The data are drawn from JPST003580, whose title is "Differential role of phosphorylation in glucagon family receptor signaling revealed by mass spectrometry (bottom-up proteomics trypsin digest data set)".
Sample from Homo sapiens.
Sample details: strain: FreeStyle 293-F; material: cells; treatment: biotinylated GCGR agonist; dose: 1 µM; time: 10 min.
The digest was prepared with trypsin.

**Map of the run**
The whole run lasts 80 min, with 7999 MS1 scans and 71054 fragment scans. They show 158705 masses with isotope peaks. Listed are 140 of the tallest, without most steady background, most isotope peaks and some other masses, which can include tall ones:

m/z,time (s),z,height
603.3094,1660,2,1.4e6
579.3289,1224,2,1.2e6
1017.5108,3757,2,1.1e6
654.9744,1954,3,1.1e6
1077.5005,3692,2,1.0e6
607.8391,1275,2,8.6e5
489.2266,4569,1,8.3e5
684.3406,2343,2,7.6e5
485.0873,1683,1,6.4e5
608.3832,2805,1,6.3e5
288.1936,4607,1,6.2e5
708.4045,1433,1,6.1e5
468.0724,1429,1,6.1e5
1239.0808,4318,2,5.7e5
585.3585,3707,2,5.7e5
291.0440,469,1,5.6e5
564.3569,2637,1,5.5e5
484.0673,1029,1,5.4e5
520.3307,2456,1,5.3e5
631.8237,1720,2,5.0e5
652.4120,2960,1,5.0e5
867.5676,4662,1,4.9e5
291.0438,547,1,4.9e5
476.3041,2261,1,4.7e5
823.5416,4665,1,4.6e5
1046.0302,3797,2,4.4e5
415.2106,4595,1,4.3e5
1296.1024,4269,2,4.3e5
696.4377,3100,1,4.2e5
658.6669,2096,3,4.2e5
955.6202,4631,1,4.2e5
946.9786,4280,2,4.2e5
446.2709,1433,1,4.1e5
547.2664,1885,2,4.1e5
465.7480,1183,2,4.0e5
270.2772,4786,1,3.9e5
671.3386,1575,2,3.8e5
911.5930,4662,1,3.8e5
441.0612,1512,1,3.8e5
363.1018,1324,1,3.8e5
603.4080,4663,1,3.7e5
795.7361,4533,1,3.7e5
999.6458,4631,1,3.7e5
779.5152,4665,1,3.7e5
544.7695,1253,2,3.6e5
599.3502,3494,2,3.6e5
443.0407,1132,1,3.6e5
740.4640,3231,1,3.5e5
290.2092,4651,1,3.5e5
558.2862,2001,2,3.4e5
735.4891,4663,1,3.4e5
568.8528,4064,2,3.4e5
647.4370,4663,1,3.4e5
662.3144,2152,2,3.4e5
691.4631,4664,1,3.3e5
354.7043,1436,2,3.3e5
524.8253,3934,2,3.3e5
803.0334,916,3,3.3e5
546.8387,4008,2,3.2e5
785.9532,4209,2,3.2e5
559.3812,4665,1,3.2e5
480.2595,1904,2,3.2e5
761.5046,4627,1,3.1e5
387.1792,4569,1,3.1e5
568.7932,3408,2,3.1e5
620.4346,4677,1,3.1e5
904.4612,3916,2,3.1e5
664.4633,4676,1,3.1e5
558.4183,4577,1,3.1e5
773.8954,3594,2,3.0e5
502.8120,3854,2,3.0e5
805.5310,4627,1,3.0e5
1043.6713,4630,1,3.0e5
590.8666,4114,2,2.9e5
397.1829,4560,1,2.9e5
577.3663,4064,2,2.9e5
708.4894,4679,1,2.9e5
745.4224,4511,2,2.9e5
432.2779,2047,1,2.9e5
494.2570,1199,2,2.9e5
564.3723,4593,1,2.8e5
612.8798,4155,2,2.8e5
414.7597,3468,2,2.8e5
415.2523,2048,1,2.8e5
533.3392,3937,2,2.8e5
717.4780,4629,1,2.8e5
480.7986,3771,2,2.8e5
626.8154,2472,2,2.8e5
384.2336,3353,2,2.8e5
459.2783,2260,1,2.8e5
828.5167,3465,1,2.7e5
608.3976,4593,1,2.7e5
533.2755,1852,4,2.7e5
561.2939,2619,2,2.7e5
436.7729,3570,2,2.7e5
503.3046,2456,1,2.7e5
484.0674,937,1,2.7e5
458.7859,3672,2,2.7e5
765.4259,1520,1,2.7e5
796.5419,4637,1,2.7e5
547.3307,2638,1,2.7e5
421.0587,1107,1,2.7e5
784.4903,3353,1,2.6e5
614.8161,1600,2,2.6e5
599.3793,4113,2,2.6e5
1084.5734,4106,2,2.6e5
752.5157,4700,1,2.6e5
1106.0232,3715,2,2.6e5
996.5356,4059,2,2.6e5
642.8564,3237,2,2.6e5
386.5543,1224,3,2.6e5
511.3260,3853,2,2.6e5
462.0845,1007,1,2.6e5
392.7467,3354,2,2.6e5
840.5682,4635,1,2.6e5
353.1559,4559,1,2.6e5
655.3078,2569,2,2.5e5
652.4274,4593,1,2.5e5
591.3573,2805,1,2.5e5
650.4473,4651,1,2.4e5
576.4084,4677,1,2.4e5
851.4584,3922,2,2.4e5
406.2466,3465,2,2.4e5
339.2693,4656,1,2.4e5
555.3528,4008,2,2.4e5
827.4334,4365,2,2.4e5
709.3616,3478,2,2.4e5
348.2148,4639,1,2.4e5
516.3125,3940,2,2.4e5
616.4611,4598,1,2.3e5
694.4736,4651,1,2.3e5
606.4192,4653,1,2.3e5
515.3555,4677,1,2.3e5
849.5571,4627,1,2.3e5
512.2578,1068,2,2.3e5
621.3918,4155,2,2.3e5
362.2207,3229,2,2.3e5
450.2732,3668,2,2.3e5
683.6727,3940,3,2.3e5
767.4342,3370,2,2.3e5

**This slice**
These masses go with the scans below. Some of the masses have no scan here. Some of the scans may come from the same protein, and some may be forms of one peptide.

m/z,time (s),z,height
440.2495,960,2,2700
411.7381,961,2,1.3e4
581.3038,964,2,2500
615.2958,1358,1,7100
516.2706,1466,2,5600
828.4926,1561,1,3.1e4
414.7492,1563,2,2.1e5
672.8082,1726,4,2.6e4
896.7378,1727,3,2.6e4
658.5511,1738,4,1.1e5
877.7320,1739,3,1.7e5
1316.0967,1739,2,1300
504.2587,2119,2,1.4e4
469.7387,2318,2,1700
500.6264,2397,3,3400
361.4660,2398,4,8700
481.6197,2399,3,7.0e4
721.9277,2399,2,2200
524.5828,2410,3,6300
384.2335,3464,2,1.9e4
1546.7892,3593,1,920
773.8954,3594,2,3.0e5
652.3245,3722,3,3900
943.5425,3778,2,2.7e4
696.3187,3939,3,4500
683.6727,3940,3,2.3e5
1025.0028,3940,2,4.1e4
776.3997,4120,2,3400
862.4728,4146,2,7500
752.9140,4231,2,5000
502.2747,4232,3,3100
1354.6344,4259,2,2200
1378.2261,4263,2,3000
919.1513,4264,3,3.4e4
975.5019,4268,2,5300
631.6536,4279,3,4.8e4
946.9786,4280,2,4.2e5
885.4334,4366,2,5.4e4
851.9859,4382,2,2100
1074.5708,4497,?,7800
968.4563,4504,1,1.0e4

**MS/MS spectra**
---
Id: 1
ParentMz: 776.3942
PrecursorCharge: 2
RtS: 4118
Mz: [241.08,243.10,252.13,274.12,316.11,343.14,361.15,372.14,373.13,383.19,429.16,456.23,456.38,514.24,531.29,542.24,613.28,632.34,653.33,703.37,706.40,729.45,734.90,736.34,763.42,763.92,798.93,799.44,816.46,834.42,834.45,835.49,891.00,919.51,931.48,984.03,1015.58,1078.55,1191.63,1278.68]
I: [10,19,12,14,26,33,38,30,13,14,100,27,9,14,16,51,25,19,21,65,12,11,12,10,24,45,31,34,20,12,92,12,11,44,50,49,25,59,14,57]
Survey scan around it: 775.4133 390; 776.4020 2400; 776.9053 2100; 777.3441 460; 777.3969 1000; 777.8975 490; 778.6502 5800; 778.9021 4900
Assigned peaks:
- 274.12: b2
- 343.14: b3-H2O
- 361.15: b3
- 456.23: b4-H2O
- 531.29: y4
- 632.34: y5
- 703.37: y6
- 736.34: b6
- 799.44: y7-NH3
- 816.46: y7
- 931.48: y8
- 1078.55: y9
- 1191.63: y10
- 1278.68: y11
Best match: IC(+57.02)SIFDIATELNR, firm
Source protein: Lipoamide acyltransferase component of branched-chain alpha-keto acid dehydrogenase complex, mitochondrial (DBT, P11182)

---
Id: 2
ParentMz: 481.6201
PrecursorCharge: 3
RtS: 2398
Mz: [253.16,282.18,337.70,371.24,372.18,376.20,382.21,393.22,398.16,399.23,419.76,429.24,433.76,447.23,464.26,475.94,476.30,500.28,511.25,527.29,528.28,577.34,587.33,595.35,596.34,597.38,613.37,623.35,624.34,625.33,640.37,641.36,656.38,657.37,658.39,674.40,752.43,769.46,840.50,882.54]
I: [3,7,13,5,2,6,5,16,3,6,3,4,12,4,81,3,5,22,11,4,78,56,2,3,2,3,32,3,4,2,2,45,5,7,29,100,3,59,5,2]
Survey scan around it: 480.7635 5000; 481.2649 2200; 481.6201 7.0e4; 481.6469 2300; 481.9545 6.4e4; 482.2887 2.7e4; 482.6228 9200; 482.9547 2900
Assigned peaks:
- 253.16: b2-NH3
- 282.18: int(PIA)
- 337.70: y6²⁺
- 371.24: a3
- 372.18: int(EEL)
- 376.20: y3-NH3
- 382.21: b3-NH3
- 393.22: y3
- 399.23: b3
- 433.76: b7²⁺
- 447.23: y4-NH3
- 464.26: y4
- 475.94: p-NH3³⁺
- 500.28: a4
- 511.25: b4-NH3
- 528.28: b4
- 577.34: y5
- 587.33: y10²⁺
- 613.37: a5
- 623.35: b5-H2O
- 624.34: b5-NH3
- 641.36: b5
- 656.38: y11-H2O²⁺
- 657.37: y6-NH3
- 674.40: y6
- 752.43: b6-NH3
- 769.46: b6
Best match: LREELKPIAFAR, firm
Source protein: Lipoamide acyltransferase component of branched-chain alpha-keto acid dehydrogenase complex, mitochondrial (DBT, P11182)

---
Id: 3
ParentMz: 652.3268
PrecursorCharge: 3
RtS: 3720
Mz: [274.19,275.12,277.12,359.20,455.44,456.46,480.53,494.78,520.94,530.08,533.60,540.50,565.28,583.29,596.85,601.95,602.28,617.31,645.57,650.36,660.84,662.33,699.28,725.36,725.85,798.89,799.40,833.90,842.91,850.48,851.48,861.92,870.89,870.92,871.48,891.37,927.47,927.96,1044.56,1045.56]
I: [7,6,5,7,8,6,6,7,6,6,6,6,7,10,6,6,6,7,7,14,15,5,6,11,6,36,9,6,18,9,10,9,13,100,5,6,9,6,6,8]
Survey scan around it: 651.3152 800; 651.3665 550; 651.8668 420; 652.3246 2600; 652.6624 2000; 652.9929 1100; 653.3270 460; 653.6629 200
Assigned peaks:
- 274.19: y2
- 277.12: int(FE)
- 359.20: b4
- 617.31: b6-H2O
- 650.36: y5
- 660.84: y11²⁺
- 725.36: y12²⁺
- 798.89: y13²⁺
- 833.90: y14-NH3²⁺
- 850.48: y7
- 851.48: y7 13C
- 861.92: y15-H2O²⁺
- 870.92: y15²⁺
- 927.47: y16²⁺
- 1044.56: y9
Best match: TLGSFEFEGHSLTQFVR, firm
Source protein: Serine/threonine-protein kinase mTOR (MTOR, P42345)

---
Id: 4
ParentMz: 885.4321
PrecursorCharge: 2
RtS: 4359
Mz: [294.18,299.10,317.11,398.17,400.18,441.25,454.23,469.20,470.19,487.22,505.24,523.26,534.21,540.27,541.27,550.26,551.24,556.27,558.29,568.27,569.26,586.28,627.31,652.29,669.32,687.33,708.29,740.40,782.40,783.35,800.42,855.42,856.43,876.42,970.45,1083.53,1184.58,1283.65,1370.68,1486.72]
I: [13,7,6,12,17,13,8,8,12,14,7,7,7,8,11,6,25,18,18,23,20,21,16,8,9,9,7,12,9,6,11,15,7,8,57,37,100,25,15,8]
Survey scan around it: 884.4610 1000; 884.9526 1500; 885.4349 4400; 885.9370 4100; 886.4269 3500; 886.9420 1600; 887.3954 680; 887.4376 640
Assigned peaks:
- 441.25: b4
- 541.27: b9-NH3²⁺
- 652.29: y6-H2O
- 970.45: b8
- 1083.53: y9
- 1283.65: b11
Best match: IQAQEDREKGQMPHT at M+2, tentative
Source protein: Mitochondrial import inner membrane translocase subunit TIM16 (PAM16, Q9Y3D7) (or a close relative), if the peptide is right

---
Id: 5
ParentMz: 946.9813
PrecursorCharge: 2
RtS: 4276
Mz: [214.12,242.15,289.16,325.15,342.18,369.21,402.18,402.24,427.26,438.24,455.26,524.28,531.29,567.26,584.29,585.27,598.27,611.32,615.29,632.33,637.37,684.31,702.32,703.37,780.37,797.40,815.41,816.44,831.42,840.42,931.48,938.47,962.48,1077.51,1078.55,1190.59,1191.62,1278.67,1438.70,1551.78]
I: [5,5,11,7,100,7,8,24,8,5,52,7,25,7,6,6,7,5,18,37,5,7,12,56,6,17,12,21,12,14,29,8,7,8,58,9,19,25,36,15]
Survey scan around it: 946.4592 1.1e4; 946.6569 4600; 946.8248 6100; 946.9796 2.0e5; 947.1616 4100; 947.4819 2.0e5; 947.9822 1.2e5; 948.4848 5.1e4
Relative to scan 1, the neutral mass is about 341.17 Da heavier. Shared peaks include that scan's y4, y5, y6, y8, y9, y10 and y11. Shifted by that mass: scan 1's b2 to 615.29 (b5 here), b3 to 702.32 (b6 here), b6 to 1077.51 (b9 here).
Assigned peaks:
- 214.12: b2
- 242.15: int(QI)
- 289.16: y2
- 325.15: b3-NH3
- 342.18: b3
- 402.18: int(QIC(+57.02))
- 402.24: y3
- 427.26: a4
- 438.24: b4-NH3
- 455.26: b4
- 531.29: y4
- 598.27: b5-NH3
- 615.29: b5
- 632.33: y5
- 684.31: b6-H2O
- 702.32: b6
- 703.37: y6
- 797.40: b7-H2O
- 815.41: b7
- 831.42: y14-H2O²⁺
- 840.42: y14²⁺
- 931.48: y8
- 938.47: p-NH3²⁺
- 962.48: b8
- 1077.51: b9
- 1078.55: y9
- 1190.59: b10
- 1191.62: y10
- 1278.67: y11
- 1438.70: y12
- 1551.78: y13
Best match: NVQIC(+57.02)SIFDIATELNR, firm
Source protein: Lipoamide acyltransferase component of branched-chain alpha-keto acid dehydrogenase complex, mitochondrial (DBT, P11182)

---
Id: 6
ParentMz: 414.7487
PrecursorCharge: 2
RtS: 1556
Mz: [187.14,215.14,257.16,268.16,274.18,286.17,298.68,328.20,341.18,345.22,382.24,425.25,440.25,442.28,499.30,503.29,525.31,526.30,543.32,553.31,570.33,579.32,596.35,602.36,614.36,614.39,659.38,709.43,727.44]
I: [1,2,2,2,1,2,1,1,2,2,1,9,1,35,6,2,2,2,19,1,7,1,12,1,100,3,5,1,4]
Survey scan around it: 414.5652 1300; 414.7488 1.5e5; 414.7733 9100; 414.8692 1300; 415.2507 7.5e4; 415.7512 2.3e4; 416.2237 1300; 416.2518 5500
Assigned peaks:
- 187.14: a2
- 215.14: b2
- 257.16: y2-NH3
- 268.16: b3-H2O
- 274.18: y2
- 286.17: b3
- 298.68: y6-H2O²⁺
- 328.20: y3-NH3
- 341.18: int(ATPA)
- 345.22: y3
- 425.25: y4-NH3
- 442.28: y4
- 525.31: y5-H2O
- 526.30: y5-NH3
- 543.32: y5
- 596.35: y6-H2O
- 614.36: y6
- 709.43: y7-H2O
- 727.44: y7
Best match: TLATPAVR, firm
Source protein: Lipoamide acyltransferase component of branched-chain alpha-keto acid dehydrogenase complex, mitochondrial (DBT, P11182)

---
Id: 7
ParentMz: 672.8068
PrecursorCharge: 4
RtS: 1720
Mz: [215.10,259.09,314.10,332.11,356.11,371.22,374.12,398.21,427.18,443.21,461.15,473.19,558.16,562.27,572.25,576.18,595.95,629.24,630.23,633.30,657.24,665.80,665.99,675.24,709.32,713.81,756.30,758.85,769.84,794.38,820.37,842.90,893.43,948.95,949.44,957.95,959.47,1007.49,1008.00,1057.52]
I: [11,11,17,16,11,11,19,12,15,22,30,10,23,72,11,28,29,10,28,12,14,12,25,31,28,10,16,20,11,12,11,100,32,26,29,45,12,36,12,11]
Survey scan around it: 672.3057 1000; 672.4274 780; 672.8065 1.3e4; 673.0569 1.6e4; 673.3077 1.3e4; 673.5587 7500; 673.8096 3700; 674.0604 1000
Assigned peaks:
- 215.10: int(DV)
- 259.09: int(EE)
- 314.10: b3-H2O
- 332.11: b3
- 356.11: int(EED-H2O)
- 371.22: y3-H2O
- 374.12: int(EED)
- 398.21: y6-NH3²⁺
- 443.21: int(EDVV)
- 461.15: b4
- 473.19: int(EEDV)
- 558.16: b5-H2O
- 562.27: y14³⁺
- 576.18: b5
- 595.95: y15³⁺
- 665.80: y10²⁺
- 675.24: b6
- 709.32: y11²⁺
- 756.30: b7-H2O
- 758.85: y12²⁺
- 794.38: y13²⁺
- 842.90: y14²⁺
- 893.43: y15²⁺
- 948.95: y16-H2O²⁺
- 949.44: y16-NH3²⁺
- 957.95: y16²⁺
- 1007.49: y17²⁺
Best match: DSEEDVVETPAVSHDEHTH(+57.02)QEIK, speculative; alternatively DSEEDVVETPAVSHDEH(+57.02)THQEIK, speculative; alternatively DSEEDVVETPAVSH(+57.02)DEHTHQEIK, speculative
The doubt is over which residue is modified.
Source protein: Lipoamide acyltransferase component of branched-chain alpha-keto acid dehydrogenase complex, mitochondrial (DBT, P11182), if the peptide is right

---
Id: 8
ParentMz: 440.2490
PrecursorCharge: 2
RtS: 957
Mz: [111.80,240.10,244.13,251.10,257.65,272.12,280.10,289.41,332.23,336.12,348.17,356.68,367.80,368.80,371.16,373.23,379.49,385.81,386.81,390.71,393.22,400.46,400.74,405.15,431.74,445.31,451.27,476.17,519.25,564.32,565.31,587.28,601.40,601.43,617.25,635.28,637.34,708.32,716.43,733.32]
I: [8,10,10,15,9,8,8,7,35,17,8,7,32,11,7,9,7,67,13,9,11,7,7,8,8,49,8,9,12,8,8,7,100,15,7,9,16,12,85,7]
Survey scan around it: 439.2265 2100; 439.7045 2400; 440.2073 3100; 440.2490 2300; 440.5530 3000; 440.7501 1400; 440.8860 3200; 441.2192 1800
Assigned peaks:
- 251.10: a2
- 272.12: int(DGV)
- 332.23: y2
- 336.12: b3
- 431.74: p-NH3²⁺
- 445.31: y3
- 601.40: y5
- 716.43: y6
Best match: YDGVIK(+57.02)K, tentative; alternatively YDGVIKK(+57.02), speculative
The doubt is over which residue is modified.
Source protein: Lipoamide acyltransferase component of branched-chain alpha-keto acid dehydrogenase complex, mitochondrial (DBT, P11182), if the peptide is right

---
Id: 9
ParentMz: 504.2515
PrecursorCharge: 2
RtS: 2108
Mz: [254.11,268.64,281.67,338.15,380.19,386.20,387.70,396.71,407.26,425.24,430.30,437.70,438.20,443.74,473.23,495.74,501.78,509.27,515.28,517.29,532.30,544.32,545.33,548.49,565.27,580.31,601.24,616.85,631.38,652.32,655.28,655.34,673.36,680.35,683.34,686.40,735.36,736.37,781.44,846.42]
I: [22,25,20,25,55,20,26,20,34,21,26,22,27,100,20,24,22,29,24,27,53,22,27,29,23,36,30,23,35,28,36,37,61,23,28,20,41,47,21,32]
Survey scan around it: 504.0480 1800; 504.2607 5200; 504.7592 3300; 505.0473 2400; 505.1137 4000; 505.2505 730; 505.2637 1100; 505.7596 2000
Assigned peaks: no ion series assigned
Best match: unidentified

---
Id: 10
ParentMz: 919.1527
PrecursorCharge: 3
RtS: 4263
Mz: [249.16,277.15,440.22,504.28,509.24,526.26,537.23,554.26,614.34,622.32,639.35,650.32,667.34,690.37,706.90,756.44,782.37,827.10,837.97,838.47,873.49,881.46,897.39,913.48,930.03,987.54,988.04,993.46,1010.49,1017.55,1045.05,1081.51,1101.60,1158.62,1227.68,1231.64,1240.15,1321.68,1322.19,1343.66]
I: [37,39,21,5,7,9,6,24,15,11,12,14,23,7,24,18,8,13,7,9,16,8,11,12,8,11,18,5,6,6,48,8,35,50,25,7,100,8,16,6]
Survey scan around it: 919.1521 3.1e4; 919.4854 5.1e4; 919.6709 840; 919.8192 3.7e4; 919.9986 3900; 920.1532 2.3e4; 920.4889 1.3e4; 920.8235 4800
Assigned peaks:
- 249.16: a2
- 277.15: b2
- 440.22: b3
- 526.26: a4
- 537.23: b4-NH3
- 554.26: b4
- 614.34: y11²⁺
- 639.35: a5
- 650.32: b5-NH3
- 667.34: b5
- 690.37: y6
- 706.90: y13²⁺
- 756.44: y14²⁺
- 782.37: b6
- 827.10: y22³⁺
- 837.97: y15²⁺
- 838.47: y15²⁺ 13C
- 873.49: y16²⁺
- 881.46: y23³⁺
- 897.39: b7
- 913.48: p-NH3³⁺
- 930.03: y17²⁺
- 987.54: y18²⁺
- 988.04: y18²⁺ 13C
- 993.46: b8-NH3
- 1010.49: b8
- 1017.55: y9
- 1045.05: y19²⁺
- 1081.51: b9
- 1101.60: y20²⁺
- 1158.62: y21²⁺
- 1227.68: y11
- 1231.64: y22-NH3²⁺
- 1240.15: y22²⁺
- 1321.68: y23²⁺
- 1322.19: y23²⁺ 13C
- 1343.66: b11
Best match: LYYNLDDIAYVGKPLVDIETEALK, firm
Source protein: Lipoamide acyltransferase component of branched-chain alpha-keto acid dehydrogenase complex, mitochondrial (DBT, P11182)

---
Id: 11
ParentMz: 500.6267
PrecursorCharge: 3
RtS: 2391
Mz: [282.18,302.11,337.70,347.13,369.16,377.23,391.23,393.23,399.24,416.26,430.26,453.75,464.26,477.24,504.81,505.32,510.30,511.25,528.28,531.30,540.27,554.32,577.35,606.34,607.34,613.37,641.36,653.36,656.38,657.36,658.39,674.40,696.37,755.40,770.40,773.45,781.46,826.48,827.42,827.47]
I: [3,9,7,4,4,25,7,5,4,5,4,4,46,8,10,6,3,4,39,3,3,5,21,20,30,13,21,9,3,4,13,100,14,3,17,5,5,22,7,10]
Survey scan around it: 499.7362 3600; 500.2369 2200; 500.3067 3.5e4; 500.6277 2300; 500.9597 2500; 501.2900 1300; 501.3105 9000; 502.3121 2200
Against scan 2, this peptide measures about 57.02 Da heavier. The peaks in common include scan 2's b3, b4, b5, y3, y4, y5, y6 and y6²⁺. Moved by the same mass: scan 2's b6 to 826.48.
Assigned peaks:
- 282.18: int(PIA)
- 337.70: y6²⁺
- 393.23: y3
- 399.24: b3
- 430.26: y7²⁺
- 453.75: b7-NH3²⁺
- 464.26: y4
- 510.30: b8-NH3²⁺
- 511.25: b4-NH3
- 528.28: b4
- 554.32: b9²⁺
- 577.35: y5
- 607.34: y10-NH3²⁺
- 613.37: a5
- 641.36: b5
- 657.36: y6-NH3
- 674.40: y6
- 826.48: b6
Best match: LREELK(+57.02)PIAFAR, good
Source protein: Lipoamide acyltransferase component of branched-chain alpha-keto acid dehydrogenase complex, mitochondrial (DBT, P11182)

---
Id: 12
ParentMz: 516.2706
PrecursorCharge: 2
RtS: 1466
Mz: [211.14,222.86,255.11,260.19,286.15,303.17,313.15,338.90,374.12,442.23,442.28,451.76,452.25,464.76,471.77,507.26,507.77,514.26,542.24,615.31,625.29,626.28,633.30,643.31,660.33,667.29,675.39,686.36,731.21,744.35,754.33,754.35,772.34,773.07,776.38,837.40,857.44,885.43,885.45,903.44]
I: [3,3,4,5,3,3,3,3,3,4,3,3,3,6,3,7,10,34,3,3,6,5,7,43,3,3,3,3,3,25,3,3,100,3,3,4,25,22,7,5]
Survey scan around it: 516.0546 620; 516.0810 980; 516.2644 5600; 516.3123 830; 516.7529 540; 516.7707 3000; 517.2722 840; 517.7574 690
Assigned peaks:
- 286.15: b2
- 313.15: b5-H2O²⁺
- 374.12: int(DEE)
- 451.76: y7²⁺
- 507.26: p-H2O²⁺
- 507.77: p-NH3²⁺
- 514.26: b4
- 615.31: y5-H2O
- 625.29: b5-H2O
- 626.28: b5-NH3
- 633.30: y5
- 643.31: b5
- 744.35: a6
- 754.33: b6-H2O
- 772.34: b6
- 857.44: a7
- 885.43: b7
- 885.45: y7-NH3
Best match: ERLDEELK, firm
Source protein: Mitochondrial import inner membrane translocase subunit TIM16 (PAM16, Q9Y3D7) (or a close relative)

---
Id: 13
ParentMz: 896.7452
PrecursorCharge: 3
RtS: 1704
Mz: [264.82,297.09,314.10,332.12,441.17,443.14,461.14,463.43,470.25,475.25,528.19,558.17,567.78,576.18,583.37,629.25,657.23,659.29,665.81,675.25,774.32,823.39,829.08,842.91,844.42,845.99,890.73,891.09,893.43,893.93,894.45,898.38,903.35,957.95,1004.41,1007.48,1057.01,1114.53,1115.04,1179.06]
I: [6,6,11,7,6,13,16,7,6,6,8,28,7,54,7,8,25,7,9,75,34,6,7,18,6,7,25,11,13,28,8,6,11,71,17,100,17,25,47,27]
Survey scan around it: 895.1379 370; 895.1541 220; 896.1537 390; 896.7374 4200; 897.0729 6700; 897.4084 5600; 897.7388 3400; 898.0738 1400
Assigned peaks:
- 314.10: b3-H2O
- 332.12: b3
- 443.14: b4-H2O
- 461.14: b4
- 475.25: y7²⁺
- 558.17: b5-H2O
- 576.18: b5
- 657.23: b6-H2O
- 665.81: y10²⁺
- 675.25: b6
- 774.32: b7
- 842.91: y14²⁺
- 890.73: p-H2O³⁺
- 893.43: y15²⁺
- 893.93: y15²⁺ 13C
- 903.35: b8
- 957.95: y16²⁺
- 1004.41: b9
- 1007.48: y17²⁺
- 1057.01: y18²⁺
- 1114.53: y19²⁺
- 1115.04: y19²⁺ 13C
- 1179.06: y20²⁺
Best match: DSEEDVVETPAVSHDEHTH(+57.02)QEIK, speculative; alternatively DSEEDVVETPAVSHDEH(+57.02)THQEIK, speculative
The doubt is over which residue is modified.
Source protein: Lipoamide acyltransferase component of branched-chain alpha-keto acid dehydrogenase complex, mitochondrial (DBT, P11182), if the peptide is right

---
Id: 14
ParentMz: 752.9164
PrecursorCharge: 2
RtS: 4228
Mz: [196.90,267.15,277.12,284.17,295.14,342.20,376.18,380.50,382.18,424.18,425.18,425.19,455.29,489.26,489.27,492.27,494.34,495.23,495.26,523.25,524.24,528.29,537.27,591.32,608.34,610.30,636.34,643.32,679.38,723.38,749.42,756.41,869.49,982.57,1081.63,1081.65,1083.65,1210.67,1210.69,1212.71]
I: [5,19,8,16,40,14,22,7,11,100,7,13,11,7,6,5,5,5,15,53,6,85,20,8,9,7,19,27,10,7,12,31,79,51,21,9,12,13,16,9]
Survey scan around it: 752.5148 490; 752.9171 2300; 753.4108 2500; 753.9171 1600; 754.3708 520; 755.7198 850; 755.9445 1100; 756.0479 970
Assigned peaks:
- 267.15: a2
- 277.12: int(FE)
- 284.17: y2
- 295.14: b2
- 342.20: int(EVI)
- 424.18: b3
- 455.29: int(EVIL)
- 489.27: int(FEVI)
- 495.26: a4
- 523.25: b4
- 528.29: y4
- 608.34: a5
- 636.34: b5
- 643.32: y5
- 679.38: y11²⁺
- 749.42: b6
- 756.41: y6
- 869.49: y7
- 982.57: y8
- 1081.65: y9
- 1210.69: y10
Best match: FFEVILIDPFHK, firm
Source protein: Large ribosomal subunit protein eL15 (RPL15, P61313)

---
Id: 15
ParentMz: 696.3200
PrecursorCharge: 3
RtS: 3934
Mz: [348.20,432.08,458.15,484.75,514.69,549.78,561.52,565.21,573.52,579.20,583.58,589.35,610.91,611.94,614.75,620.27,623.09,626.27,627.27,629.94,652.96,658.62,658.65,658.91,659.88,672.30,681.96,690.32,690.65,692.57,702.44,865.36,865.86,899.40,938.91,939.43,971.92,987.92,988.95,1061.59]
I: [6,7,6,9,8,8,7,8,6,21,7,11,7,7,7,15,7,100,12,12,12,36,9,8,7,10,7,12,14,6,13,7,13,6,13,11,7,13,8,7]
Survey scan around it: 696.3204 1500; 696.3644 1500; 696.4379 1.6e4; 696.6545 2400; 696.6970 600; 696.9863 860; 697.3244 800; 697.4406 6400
Assigned peaks:
- 348.20: b3
- 484.75: y8²⁺
- 589.35: y5
- 626.27: y15³⁺
- 658.62: y16³⁺
- 690.32: p-H2O³⁺
- 690.65: p-NH3³⁺
- 702.44: y6
- 938.91: y15²⁺
Best match: IPHFGYC(+57.02)DEIDLTELVK, carrying a calcium ion in place of two protons (+37.947 Da) at an undetermined site, tentative
Source protein: Lipoamide acyltransferase component of branched-chain alpha-keto acid dehydrogenase complex, mitochondrial (DBT, P11182), if the peptide is right

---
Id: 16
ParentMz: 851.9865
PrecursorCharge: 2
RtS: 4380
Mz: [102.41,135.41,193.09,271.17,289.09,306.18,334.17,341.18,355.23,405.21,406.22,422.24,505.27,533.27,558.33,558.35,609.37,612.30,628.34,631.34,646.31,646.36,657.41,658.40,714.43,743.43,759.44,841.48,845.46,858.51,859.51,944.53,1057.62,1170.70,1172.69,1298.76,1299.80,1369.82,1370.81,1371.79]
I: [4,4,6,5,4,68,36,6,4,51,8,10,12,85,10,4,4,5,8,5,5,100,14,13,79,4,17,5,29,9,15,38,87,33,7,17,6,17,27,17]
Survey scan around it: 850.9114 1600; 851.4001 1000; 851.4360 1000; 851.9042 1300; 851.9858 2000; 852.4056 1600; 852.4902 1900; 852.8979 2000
Assigned peaks:
- 306.18: a2
- 334.17: b2
- 405.21: b3
- 505.27: a4
- 533.27: b4
- 558.33: y5
- 646.36: b5
- 657.41: y6
- 714.43: y7
- 759.44: b6
- 841.48: b7-NH3
- 845.46: y8
- 858.51: b7
- 944.53: y9
- 1057.62: y10
- 1170.70: y11
- 1298.76: y12
Best match: (+57.02)-YLAQIIVMGVQVVGR, fair
Source protein: Mitochondrial import inner membrane translocase subunit TIM16 (PAM16, Q9Y3D7) (or a close relative), if the peptide is right

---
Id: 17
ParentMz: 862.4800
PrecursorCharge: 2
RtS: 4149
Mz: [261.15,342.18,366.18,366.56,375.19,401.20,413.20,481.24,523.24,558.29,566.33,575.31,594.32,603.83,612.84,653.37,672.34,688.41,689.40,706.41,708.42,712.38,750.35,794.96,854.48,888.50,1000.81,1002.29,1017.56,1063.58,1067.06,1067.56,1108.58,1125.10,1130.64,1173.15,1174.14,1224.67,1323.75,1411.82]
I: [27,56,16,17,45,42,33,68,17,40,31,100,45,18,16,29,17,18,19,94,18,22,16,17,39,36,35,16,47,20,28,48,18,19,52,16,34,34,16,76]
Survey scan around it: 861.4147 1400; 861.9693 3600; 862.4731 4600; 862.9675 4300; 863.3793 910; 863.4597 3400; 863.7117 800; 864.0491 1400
Assigned peaks:
- 261.15: y2
- 342.18: int(INN)
- 375.19: y3
- 481.24: b5
- 558.29: y5-NH3
- 566.33: a6
- 575.31: y5
- 594.32: b6
- 688.41: y6
- 689.40: b7-H2O
- 706.41: y13²⁺
- 888.50: y8
- 1017.56: y9
- 1130.64: y10
- 1411.82: y13
Best match: (+57.02)-GPTPAILESLISINNK, fair
Source protein: Serine/threonine-protein kinase mTOR (MTOR, P42345), if the peptide is right

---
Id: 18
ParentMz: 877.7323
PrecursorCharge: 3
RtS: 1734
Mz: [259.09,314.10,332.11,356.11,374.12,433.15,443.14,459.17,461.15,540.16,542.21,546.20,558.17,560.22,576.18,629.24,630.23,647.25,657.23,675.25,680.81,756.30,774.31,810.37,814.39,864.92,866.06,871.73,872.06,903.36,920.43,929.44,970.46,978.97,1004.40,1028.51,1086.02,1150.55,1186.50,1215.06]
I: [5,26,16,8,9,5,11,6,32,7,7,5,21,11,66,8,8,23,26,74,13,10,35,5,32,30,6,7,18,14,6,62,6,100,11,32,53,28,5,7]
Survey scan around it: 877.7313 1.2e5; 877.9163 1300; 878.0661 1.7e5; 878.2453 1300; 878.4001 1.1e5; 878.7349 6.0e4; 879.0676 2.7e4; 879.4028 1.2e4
Assigned peaks:
- 259.09: int(EE)
- 314.10: b3-H2O
- 332.11: b3
- 356.11: int(EED-H2O)
- 374.12: int(EED)
- 443.14: b4-H2O
- 461.15: b4
- 558.17: b5-H2O
- 576.18: b5
- 647.25: a6
- 657.23: b6-H2O
- 675.25: b6
- 680.81: y11²⁺
- 756.30: b7-H2O
- 774.31: b7
- 814.39: y14²⁺
- 864.92: y15²⁺
- 871.73: p-H2O³⁺
- 872.06: p-NH3³⁺
- 903.36: b8
- 920.43: y16-H2O²⁺
- 929.44: y16²⁺
- 970.46: y17-NH3²⁺
- 978.97: y17²⁺
- 1004.40: b9
- 1028.51: y18²⁺
- 1086.02: y19²⁺
- 1150.55: y20²⁺
- 1186.50: b21²⁺
- 1215.06: y21²⁺
Best match: DSEEDVVETPAVSHDEHTHQEIK, good
Source protein: Lipoamide acyltransferase component of branched-chain alpha-keto acid dehydrogenase complex, mitochondrial (DBT, P11182)

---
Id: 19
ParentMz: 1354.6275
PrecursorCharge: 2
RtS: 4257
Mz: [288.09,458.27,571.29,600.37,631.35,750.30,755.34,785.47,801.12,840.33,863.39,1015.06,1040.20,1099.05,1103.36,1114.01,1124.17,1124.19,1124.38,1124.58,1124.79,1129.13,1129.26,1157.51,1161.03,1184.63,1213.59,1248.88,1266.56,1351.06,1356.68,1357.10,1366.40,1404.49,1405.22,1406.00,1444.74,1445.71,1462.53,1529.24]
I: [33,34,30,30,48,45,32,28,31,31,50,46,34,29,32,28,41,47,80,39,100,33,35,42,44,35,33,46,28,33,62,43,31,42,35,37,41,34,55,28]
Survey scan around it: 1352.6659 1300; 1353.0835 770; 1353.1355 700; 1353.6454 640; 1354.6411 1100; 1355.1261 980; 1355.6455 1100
Assigned peaks:
- 571.29: y5-H2O
- 750.30: b7
- 863.39: b8
Best match: ADDTFEALC(+57.02)IEPFSSPPELPDVMK, speculative; alternatively EC(+57.02)GKAFC(+57.02)DSSSLIQHM(+15.99)RIHTGEK at M+1, speculative
More than one sequence is compatible with the scan.
Source protein: Elongin-B (ELOB, Q15370), if the peptide is right

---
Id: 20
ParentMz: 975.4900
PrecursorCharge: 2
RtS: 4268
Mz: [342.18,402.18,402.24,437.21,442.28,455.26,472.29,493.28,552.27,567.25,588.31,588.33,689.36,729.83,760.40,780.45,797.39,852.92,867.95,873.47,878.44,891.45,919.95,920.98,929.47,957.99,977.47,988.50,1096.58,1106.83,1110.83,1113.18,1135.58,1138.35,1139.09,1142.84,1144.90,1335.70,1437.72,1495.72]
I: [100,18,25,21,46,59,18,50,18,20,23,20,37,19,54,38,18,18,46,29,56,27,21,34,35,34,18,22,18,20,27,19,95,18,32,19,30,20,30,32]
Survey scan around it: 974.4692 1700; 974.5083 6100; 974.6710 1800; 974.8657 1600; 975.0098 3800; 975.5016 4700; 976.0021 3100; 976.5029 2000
Compared with scan 5, the neutral mass is about 57.02 Da heavier. Recurring here: scan 5's b3, b4 and y3. Shifted by that mass: scan 5's y4 to 588.31, y5 to 689.36, y6 to 760.40, y8 to 988.50, y9 to 1135.58.
Assigned peaks:
- 342.18: b3
- 402.18: int(QIC(+57.02))
- 402.24: y3
- 455.26: b4
- 588.31: y4
- 689.36: y5
- 760.40: y6
- 797.39: b7-H2O
- 873.47: y7
- 988.50: y8
- 1135.58: y9
- 1335.70: y11
- 1495.72: y12
Best match: NVQIC(+57.02)SIFDIATE(+57.02)LNR, good
Source protein: Lipoamide acyltransferase component of branched-chain alpha-keto acid dehydrogenase complex, mitochondrial (DBT, P11182)

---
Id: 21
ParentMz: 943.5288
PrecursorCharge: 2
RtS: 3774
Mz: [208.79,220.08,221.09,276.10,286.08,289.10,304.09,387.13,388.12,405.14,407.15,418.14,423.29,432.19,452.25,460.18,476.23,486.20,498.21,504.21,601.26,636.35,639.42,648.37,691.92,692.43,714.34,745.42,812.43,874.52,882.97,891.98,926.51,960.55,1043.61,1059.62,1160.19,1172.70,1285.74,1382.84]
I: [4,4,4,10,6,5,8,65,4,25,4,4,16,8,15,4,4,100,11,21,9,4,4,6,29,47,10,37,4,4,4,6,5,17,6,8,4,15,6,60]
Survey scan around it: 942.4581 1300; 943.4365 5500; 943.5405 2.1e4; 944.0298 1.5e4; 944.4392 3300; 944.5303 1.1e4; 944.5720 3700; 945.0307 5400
Assigned peaks:
- 276.10: a2
- 286.08: b2-H2O
- 304.09: b2
- 387.13: b3-H2O
- 405.14: b3
- 423.29: int(VPIL)
- 452.25: y4
- 486.20: b4-H2O
- 504.21: b4
- 601.26: b5
- 648.37: y6
- 691.92: y13²⁺
- 692.43: y13²⁺ 13C
- 714.34: b6
- 745.42: y7
- 926.51: b8
- 960.55: y9
- 1059.62: y10
- 1172.70: y11
- 1382.84: y13
Best match: (+57.02)-DMTVPILVSKPPVFTGK, fair; alternatively DM(+57.02)TVPILVSKPPVFTGK, speculative
The doubt is over which residue is modified.
Source protein: Lipoamide acyltransferase component of branched-chain alpha-keto acid dehydrogenase complex, mitochondrial (DBT, P11182), if the peptide is right

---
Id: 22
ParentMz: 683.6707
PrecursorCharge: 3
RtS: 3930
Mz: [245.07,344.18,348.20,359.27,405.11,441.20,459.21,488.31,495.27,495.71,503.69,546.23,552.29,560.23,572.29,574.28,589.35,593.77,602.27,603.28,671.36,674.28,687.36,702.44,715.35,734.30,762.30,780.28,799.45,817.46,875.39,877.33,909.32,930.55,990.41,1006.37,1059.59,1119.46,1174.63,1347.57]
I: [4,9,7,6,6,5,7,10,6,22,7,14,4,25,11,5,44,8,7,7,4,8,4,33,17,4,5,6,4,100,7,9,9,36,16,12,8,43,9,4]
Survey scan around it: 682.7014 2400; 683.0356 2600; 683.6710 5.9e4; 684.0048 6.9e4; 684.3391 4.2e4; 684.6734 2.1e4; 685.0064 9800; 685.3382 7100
Assigned peaks:
- 344.18: int(LTE)
- 348.20: b3
- 359.27: y3
- 405.11: int(C(+57.02)DE)
- 459.21: int(DLTE)
- 488.31: y4
- 495.27: b4
- 495.71: b8²⁺
- 552.29: b5
- 560.23: b9²⁺
- 589.35: y5
- 602.27: int(PHFGY)
- 674.28: b11²⁺
- 687.36: a6
- 702.44: y6
- 715.35: b6
- 762.30: int(PHFGYC(+57.02))
- 799.45: y7-H2O
- 817.46: y7
- 875.39: b7
- 930.55: y8
- 990.41: b8
- 1059.59: y9
- 1119.46: b9
- 1174.63: y10
- 1347.57: b11
Best match: IPHFGYC(+57.02)DEIDLTELVK, firm
Source protein: Lipoamide acyltransferase component of branched-chain alpha-keto acid dehydrogenase complex, mitochondrial (DBT, P11182)

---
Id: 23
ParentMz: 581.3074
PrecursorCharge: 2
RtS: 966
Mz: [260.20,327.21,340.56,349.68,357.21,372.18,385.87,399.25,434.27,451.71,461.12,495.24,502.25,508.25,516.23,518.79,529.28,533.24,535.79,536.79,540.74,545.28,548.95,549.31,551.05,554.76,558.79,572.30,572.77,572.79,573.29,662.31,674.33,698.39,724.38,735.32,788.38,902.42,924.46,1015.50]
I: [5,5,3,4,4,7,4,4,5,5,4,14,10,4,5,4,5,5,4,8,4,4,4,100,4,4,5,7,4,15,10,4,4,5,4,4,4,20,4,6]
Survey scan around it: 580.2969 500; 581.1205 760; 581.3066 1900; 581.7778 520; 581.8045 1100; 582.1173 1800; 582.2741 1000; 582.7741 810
Assigned peaks:
- 260.20: y2
- 327.21: b2
- 357.21: y3-NH3
- 451.71: b7²⁺
- 508.25: b8²⁺
- 545.28: b4
- 549.31: p-CH4SO²⁺
- 572.30: p-H2O²⁺
- 572.79: p-NH3²⁺
- 674.33: b5
- 724.38: b6-CH4SO
- 788.38: b6
- 902.42: b7
- 1015.50: b8
Best match: (+57.02)-RLAM(+15.99)ENNIK, tentative
Source protein: Lipoamide acyltransferase component of branched-chain alpha-keto acid dehydrogenase complex, mitochondrial (DBT, P11182), if the peptide is right

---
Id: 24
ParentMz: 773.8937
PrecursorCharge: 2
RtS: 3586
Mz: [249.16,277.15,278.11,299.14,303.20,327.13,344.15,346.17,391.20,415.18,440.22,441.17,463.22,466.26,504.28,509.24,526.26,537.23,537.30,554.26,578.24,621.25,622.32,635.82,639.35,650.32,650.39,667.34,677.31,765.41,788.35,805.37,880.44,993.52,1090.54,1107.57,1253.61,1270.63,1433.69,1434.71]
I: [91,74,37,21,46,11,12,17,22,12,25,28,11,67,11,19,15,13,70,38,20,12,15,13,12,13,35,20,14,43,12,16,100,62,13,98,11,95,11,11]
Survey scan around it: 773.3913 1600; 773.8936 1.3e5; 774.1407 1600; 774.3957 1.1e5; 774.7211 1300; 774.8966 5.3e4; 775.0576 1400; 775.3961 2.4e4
Against scan 10, the neutral mass is about 1208.66 Da lighter. Shared peaks include that scan's b2, b3, b4 and b5. Shifted by that mass, divided by the ion's charge: scan 10's y22²⁺ to 635.82 (y11²⁺ here).
Assigned peaks:
- 249.16: a2
- 277.15: b2
- 278.11: int(YN)
- 299.14: int(YY-CO)
- 303.20: y3
- 327.13: int(YY)
- 344.15: int(LDD)
- 391.20: int(YNL)
- 415.18: int(DDIA)
- 440.22: b3
- 441.17: int(YYN)
- 463.22: int(DIAY)
- 466.26: y4
- 526.26: a4
- 537.23: b4-NH3
- 537.30: y5
- 554.26: b4
- 635.82: y11²⁺
- 639.35: a5
- 650.32: b5-NH3
- 650.39: y6
- 667.34: b5
- 765.41: y7
- 880.44: y8
- 993.52: y9
- 1090.54: y10-NH3
- 1107.57: y10
- 1253.61: y11-NH3
- 1270.63: y11
- 1433.69: y12
- 1434.71: y12 13C
Best match: LYYNLDDIAYVGK, firm
Source protein: Lipoamide acyltransferase component of branched-chain alpha-keto acid dehydrogenase complex, mitochondrial (DBT, P11182)

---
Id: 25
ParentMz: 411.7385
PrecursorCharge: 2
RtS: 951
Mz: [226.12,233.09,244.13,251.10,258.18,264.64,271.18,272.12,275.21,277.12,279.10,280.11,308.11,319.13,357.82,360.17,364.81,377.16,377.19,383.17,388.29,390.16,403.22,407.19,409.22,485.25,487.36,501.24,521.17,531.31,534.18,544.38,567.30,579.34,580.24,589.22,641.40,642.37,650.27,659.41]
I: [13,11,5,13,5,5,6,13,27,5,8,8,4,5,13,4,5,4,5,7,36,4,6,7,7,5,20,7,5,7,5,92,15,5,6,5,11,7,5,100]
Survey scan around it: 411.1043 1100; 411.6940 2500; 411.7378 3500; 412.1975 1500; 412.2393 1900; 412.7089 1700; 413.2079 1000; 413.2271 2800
Assigned peaks:
- 251.10: a2
- 258.18: y2-NH3
- 272.12: int(DGV)
- 275.21: y2
- 388.29: y3
- 403.22: p-NH3²⁺
- 487.36: y4
- 544.38: y5
- 641.40: y6-H2O
- 642.37: y6-NH3
- 659.41: y6
Best match: YDGVIKK, firm
Source protein: Lipoamide acyltransferase component of branched-chain alpha-keto acid dehydrogenase complex, mitochondrial (DBT, P11182)

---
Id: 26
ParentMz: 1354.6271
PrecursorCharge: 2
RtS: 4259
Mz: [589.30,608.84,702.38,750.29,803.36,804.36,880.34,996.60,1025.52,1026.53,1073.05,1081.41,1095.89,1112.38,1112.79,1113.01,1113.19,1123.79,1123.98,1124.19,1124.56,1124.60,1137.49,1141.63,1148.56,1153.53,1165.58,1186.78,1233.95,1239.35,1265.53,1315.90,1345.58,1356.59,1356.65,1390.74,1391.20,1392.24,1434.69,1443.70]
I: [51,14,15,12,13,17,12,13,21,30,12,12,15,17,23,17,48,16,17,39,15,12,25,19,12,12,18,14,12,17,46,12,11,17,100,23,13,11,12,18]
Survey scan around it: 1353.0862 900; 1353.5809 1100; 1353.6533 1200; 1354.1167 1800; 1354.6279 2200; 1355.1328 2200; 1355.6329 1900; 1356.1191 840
Assigned peaks:
- 589.30: y5
- 702.38: y6
- 750.29: b7
- 1025.52: y9
- 1153.53: y20²⁺
- 1265.53: b11
- 1443.70: y13
Best match: ADDTFEALC(+57.02)IEPFSSPPELPDVMK, tentative
Source protein: Elongin-B (ELOB, Q15370), if the peptide is right

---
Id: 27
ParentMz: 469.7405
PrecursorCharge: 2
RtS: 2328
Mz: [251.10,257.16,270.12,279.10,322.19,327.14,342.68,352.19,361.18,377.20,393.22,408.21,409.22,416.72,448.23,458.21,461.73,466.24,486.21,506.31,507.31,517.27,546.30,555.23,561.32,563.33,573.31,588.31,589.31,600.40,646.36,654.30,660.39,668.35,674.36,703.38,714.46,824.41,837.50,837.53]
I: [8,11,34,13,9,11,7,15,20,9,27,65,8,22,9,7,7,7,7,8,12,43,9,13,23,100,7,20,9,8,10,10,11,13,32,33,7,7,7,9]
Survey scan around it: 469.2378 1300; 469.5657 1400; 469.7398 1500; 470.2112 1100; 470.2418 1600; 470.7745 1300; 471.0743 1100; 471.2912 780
Assigned peaks:
- 251.10: a2
- 279.10: b2
- 322.19: y5-NH3²⁺
- 448.23: y3
- 561.32: y4
- 660.39: y5
Best match: YDVLIC(+57.02)R, good
Source protein: Serine/threonine-protein kinase mTOR (MTOR, P42345)

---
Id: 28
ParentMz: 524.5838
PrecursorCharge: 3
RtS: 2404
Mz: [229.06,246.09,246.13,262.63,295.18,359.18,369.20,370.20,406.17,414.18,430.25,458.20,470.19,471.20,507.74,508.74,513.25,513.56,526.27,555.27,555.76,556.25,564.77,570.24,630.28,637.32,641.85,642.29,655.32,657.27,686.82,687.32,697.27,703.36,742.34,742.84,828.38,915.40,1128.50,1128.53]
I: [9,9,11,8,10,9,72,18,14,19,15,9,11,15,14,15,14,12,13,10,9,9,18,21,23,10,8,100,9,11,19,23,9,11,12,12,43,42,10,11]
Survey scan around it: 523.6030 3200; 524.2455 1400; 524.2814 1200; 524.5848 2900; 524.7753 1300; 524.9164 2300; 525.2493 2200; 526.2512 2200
Assigned peaks:
- 246.09: int(MN)
- 295.18: b3-H2O
- 369.20: y2
- 406.17: y6-NH3²⁺
- 458.20: y7²⁺
- 507.74: y8²⁺
- 555.27: y4
- 555.76: y9-H2O²⁺
- 556.25: y9-NH3²⁺
- 564.77: y9²⁺
- 630.28: y10²⁺
- 642.29: y5
- 686.82: y11²⁺
- 687.32: y11²⁺ 13C
- 742.34: y12-NH3²⁺
- 742.84: y12-NH3²⁺ 13C
- 828.38: y6
- 915.40: y7
- 1128.53: y9
Best match: AQIMNVSWSADH(+57.02)R, fair
Source protein: Lipoamide acyltransferase component of branched-chain alpha-keto acid dehydrogenase complex, mitochondrial (DBT, P11182), if the peptide is right

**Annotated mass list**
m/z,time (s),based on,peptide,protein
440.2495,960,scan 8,YDGVIK(+57.02)K (only a guess),"DBT, if the peptide is right"
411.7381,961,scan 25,YDGVIKK,DBT
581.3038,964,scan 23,(+57.02)-RLAM(+15.99)ENNIK (uncertain),"DBT, if the peptide is right"
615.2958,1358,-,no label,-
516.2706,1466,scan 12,ERLDEELK,PAM16 (or a close relative)
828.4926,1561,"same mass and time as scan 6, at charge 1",TLATPAVR,DBT
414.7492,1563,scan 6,TLATPAVR,DBT
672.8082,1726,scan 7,DSEEDVVETPAVSHDEHTH(+57.02)QEIK (only a guess),"DBT, if the peptide is right"
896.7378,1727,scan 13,DSEEDVVETPAVSHDEHTH(+57.02)QEIK (only a guess),"DBT, if the peptide is right"
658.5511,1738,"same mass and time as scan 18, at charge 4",DSEEDVVETPAVSHDEHTHQEIK,DBT
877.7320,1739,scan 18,DSEEDVVETPAVSHDEHTHQEIK,DBT
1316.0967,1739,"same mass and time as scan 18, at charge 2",DSEEDVVETPAVSHDEHTHQEIK,DBT
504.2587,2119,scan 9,no label,-
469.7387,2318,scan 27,YDVLIC(+57.02)R,MTOR
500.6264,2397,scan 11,LREELK(+57.02)PIAFAR,DBT
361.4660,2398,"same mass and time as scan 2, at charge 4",LREELKPIAFAR,DBT
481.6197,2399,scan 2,LREELKPIAFAR,DBT
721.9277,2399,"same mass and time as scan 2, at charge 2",LREELKPIAFAR,DBT
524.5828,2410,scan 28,AQIMNVSWSADH(+57.02)R (uncertain),"DBT, if the peptide is right"
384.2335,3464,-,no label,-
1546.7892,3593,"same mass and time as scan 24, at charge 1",LYYNLDDIAYVGK,DBT
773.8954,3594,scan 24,LYYNLDDIAYVGK,DBT
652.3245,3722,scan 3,TLGSFEFEGHSLTQFVR,MTOR
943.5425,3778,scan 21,(+57.02)-DMTVPILVSKPPVFTGK (uncertain),"DBT, if the peptide is right"
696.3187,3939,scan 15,"IPHFGYC(+57.02)DEIDLTELVK and a calcium ion in place of two protons (+37.947 Da), position not fixed by the fragments (only a guess)","DBT, if the peptide is right"
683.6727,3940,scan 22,IPHFGYC(+57.02)DEIDLTELVK,DBT
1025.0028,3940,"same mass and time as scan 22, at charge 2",IPHFGYC(+57.02)DEIDLTELVK,DBT
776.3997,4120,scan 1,IC(+57.02)SIFDIATELNR,DBT
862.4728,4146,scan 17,(+57.02)-GPTPAILESLISINNK (uncertain),"MTOR, if the peptide is right"
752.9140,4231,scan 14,FFEVILIDPFHK,RPL15
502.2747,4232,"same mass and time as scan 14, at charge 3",FFEVILIDPFHK,RPL15
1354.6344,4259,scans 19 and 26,ADDTFEALC(+57.02)IEPFSSPPELPDVMK (uncertain),"ELOB, if the peptide is right"
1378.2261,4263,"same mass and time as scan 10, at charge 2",LYYNLDDIAYVGKPLVDIETEALK,DBT
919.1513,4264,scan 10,LYYNLDDIAYVGKPLVDIETEALK,DBT
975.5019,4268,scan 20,NVQIC(+57.02)SIFDIATE(+57.02)LNR,DBT
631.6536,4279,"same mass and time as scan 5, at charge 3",NVQIC(+57.02)SIFDIATELNR,DBT
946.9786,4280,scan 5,NVQIC(+57.02)SIFDIATELNR,DBT
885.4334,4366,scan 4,IQAQEDREKGQMPHT at M+2 (uncertain),"PAM16 (or a close relative), if the peptide is right"
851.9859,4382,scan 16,(+57.02)-YLAQIIVMGVQVVGR (uncertain),"PAM16 (or a close relative), if the peptide is right"
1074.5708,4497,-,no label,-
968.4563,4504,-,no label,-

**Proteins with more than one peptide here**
- Scans 1, 2, 5, 6, 10, 11, 18, 20, 22, 24 and 25: 9 peptides of Lipoamide acyltransferase component of branched-chain alpha-keto acid dehydrogenase complex, mitochondrial (DBT, P11182). These scans cover residues 114-167, 171-178, 273-301 and 361-376 of its 482 residues. Scans 7, 8, 13, 15, 21, 23 and 28 may belong here too.
- Scans 3 and 27: 2 peptides of Serine/threonine-protein kinase mTOR (MTOR, P42345). These scans cover residues 588-604 and 1209-1215 of its 2549 residues. Scan 17 may belong here too.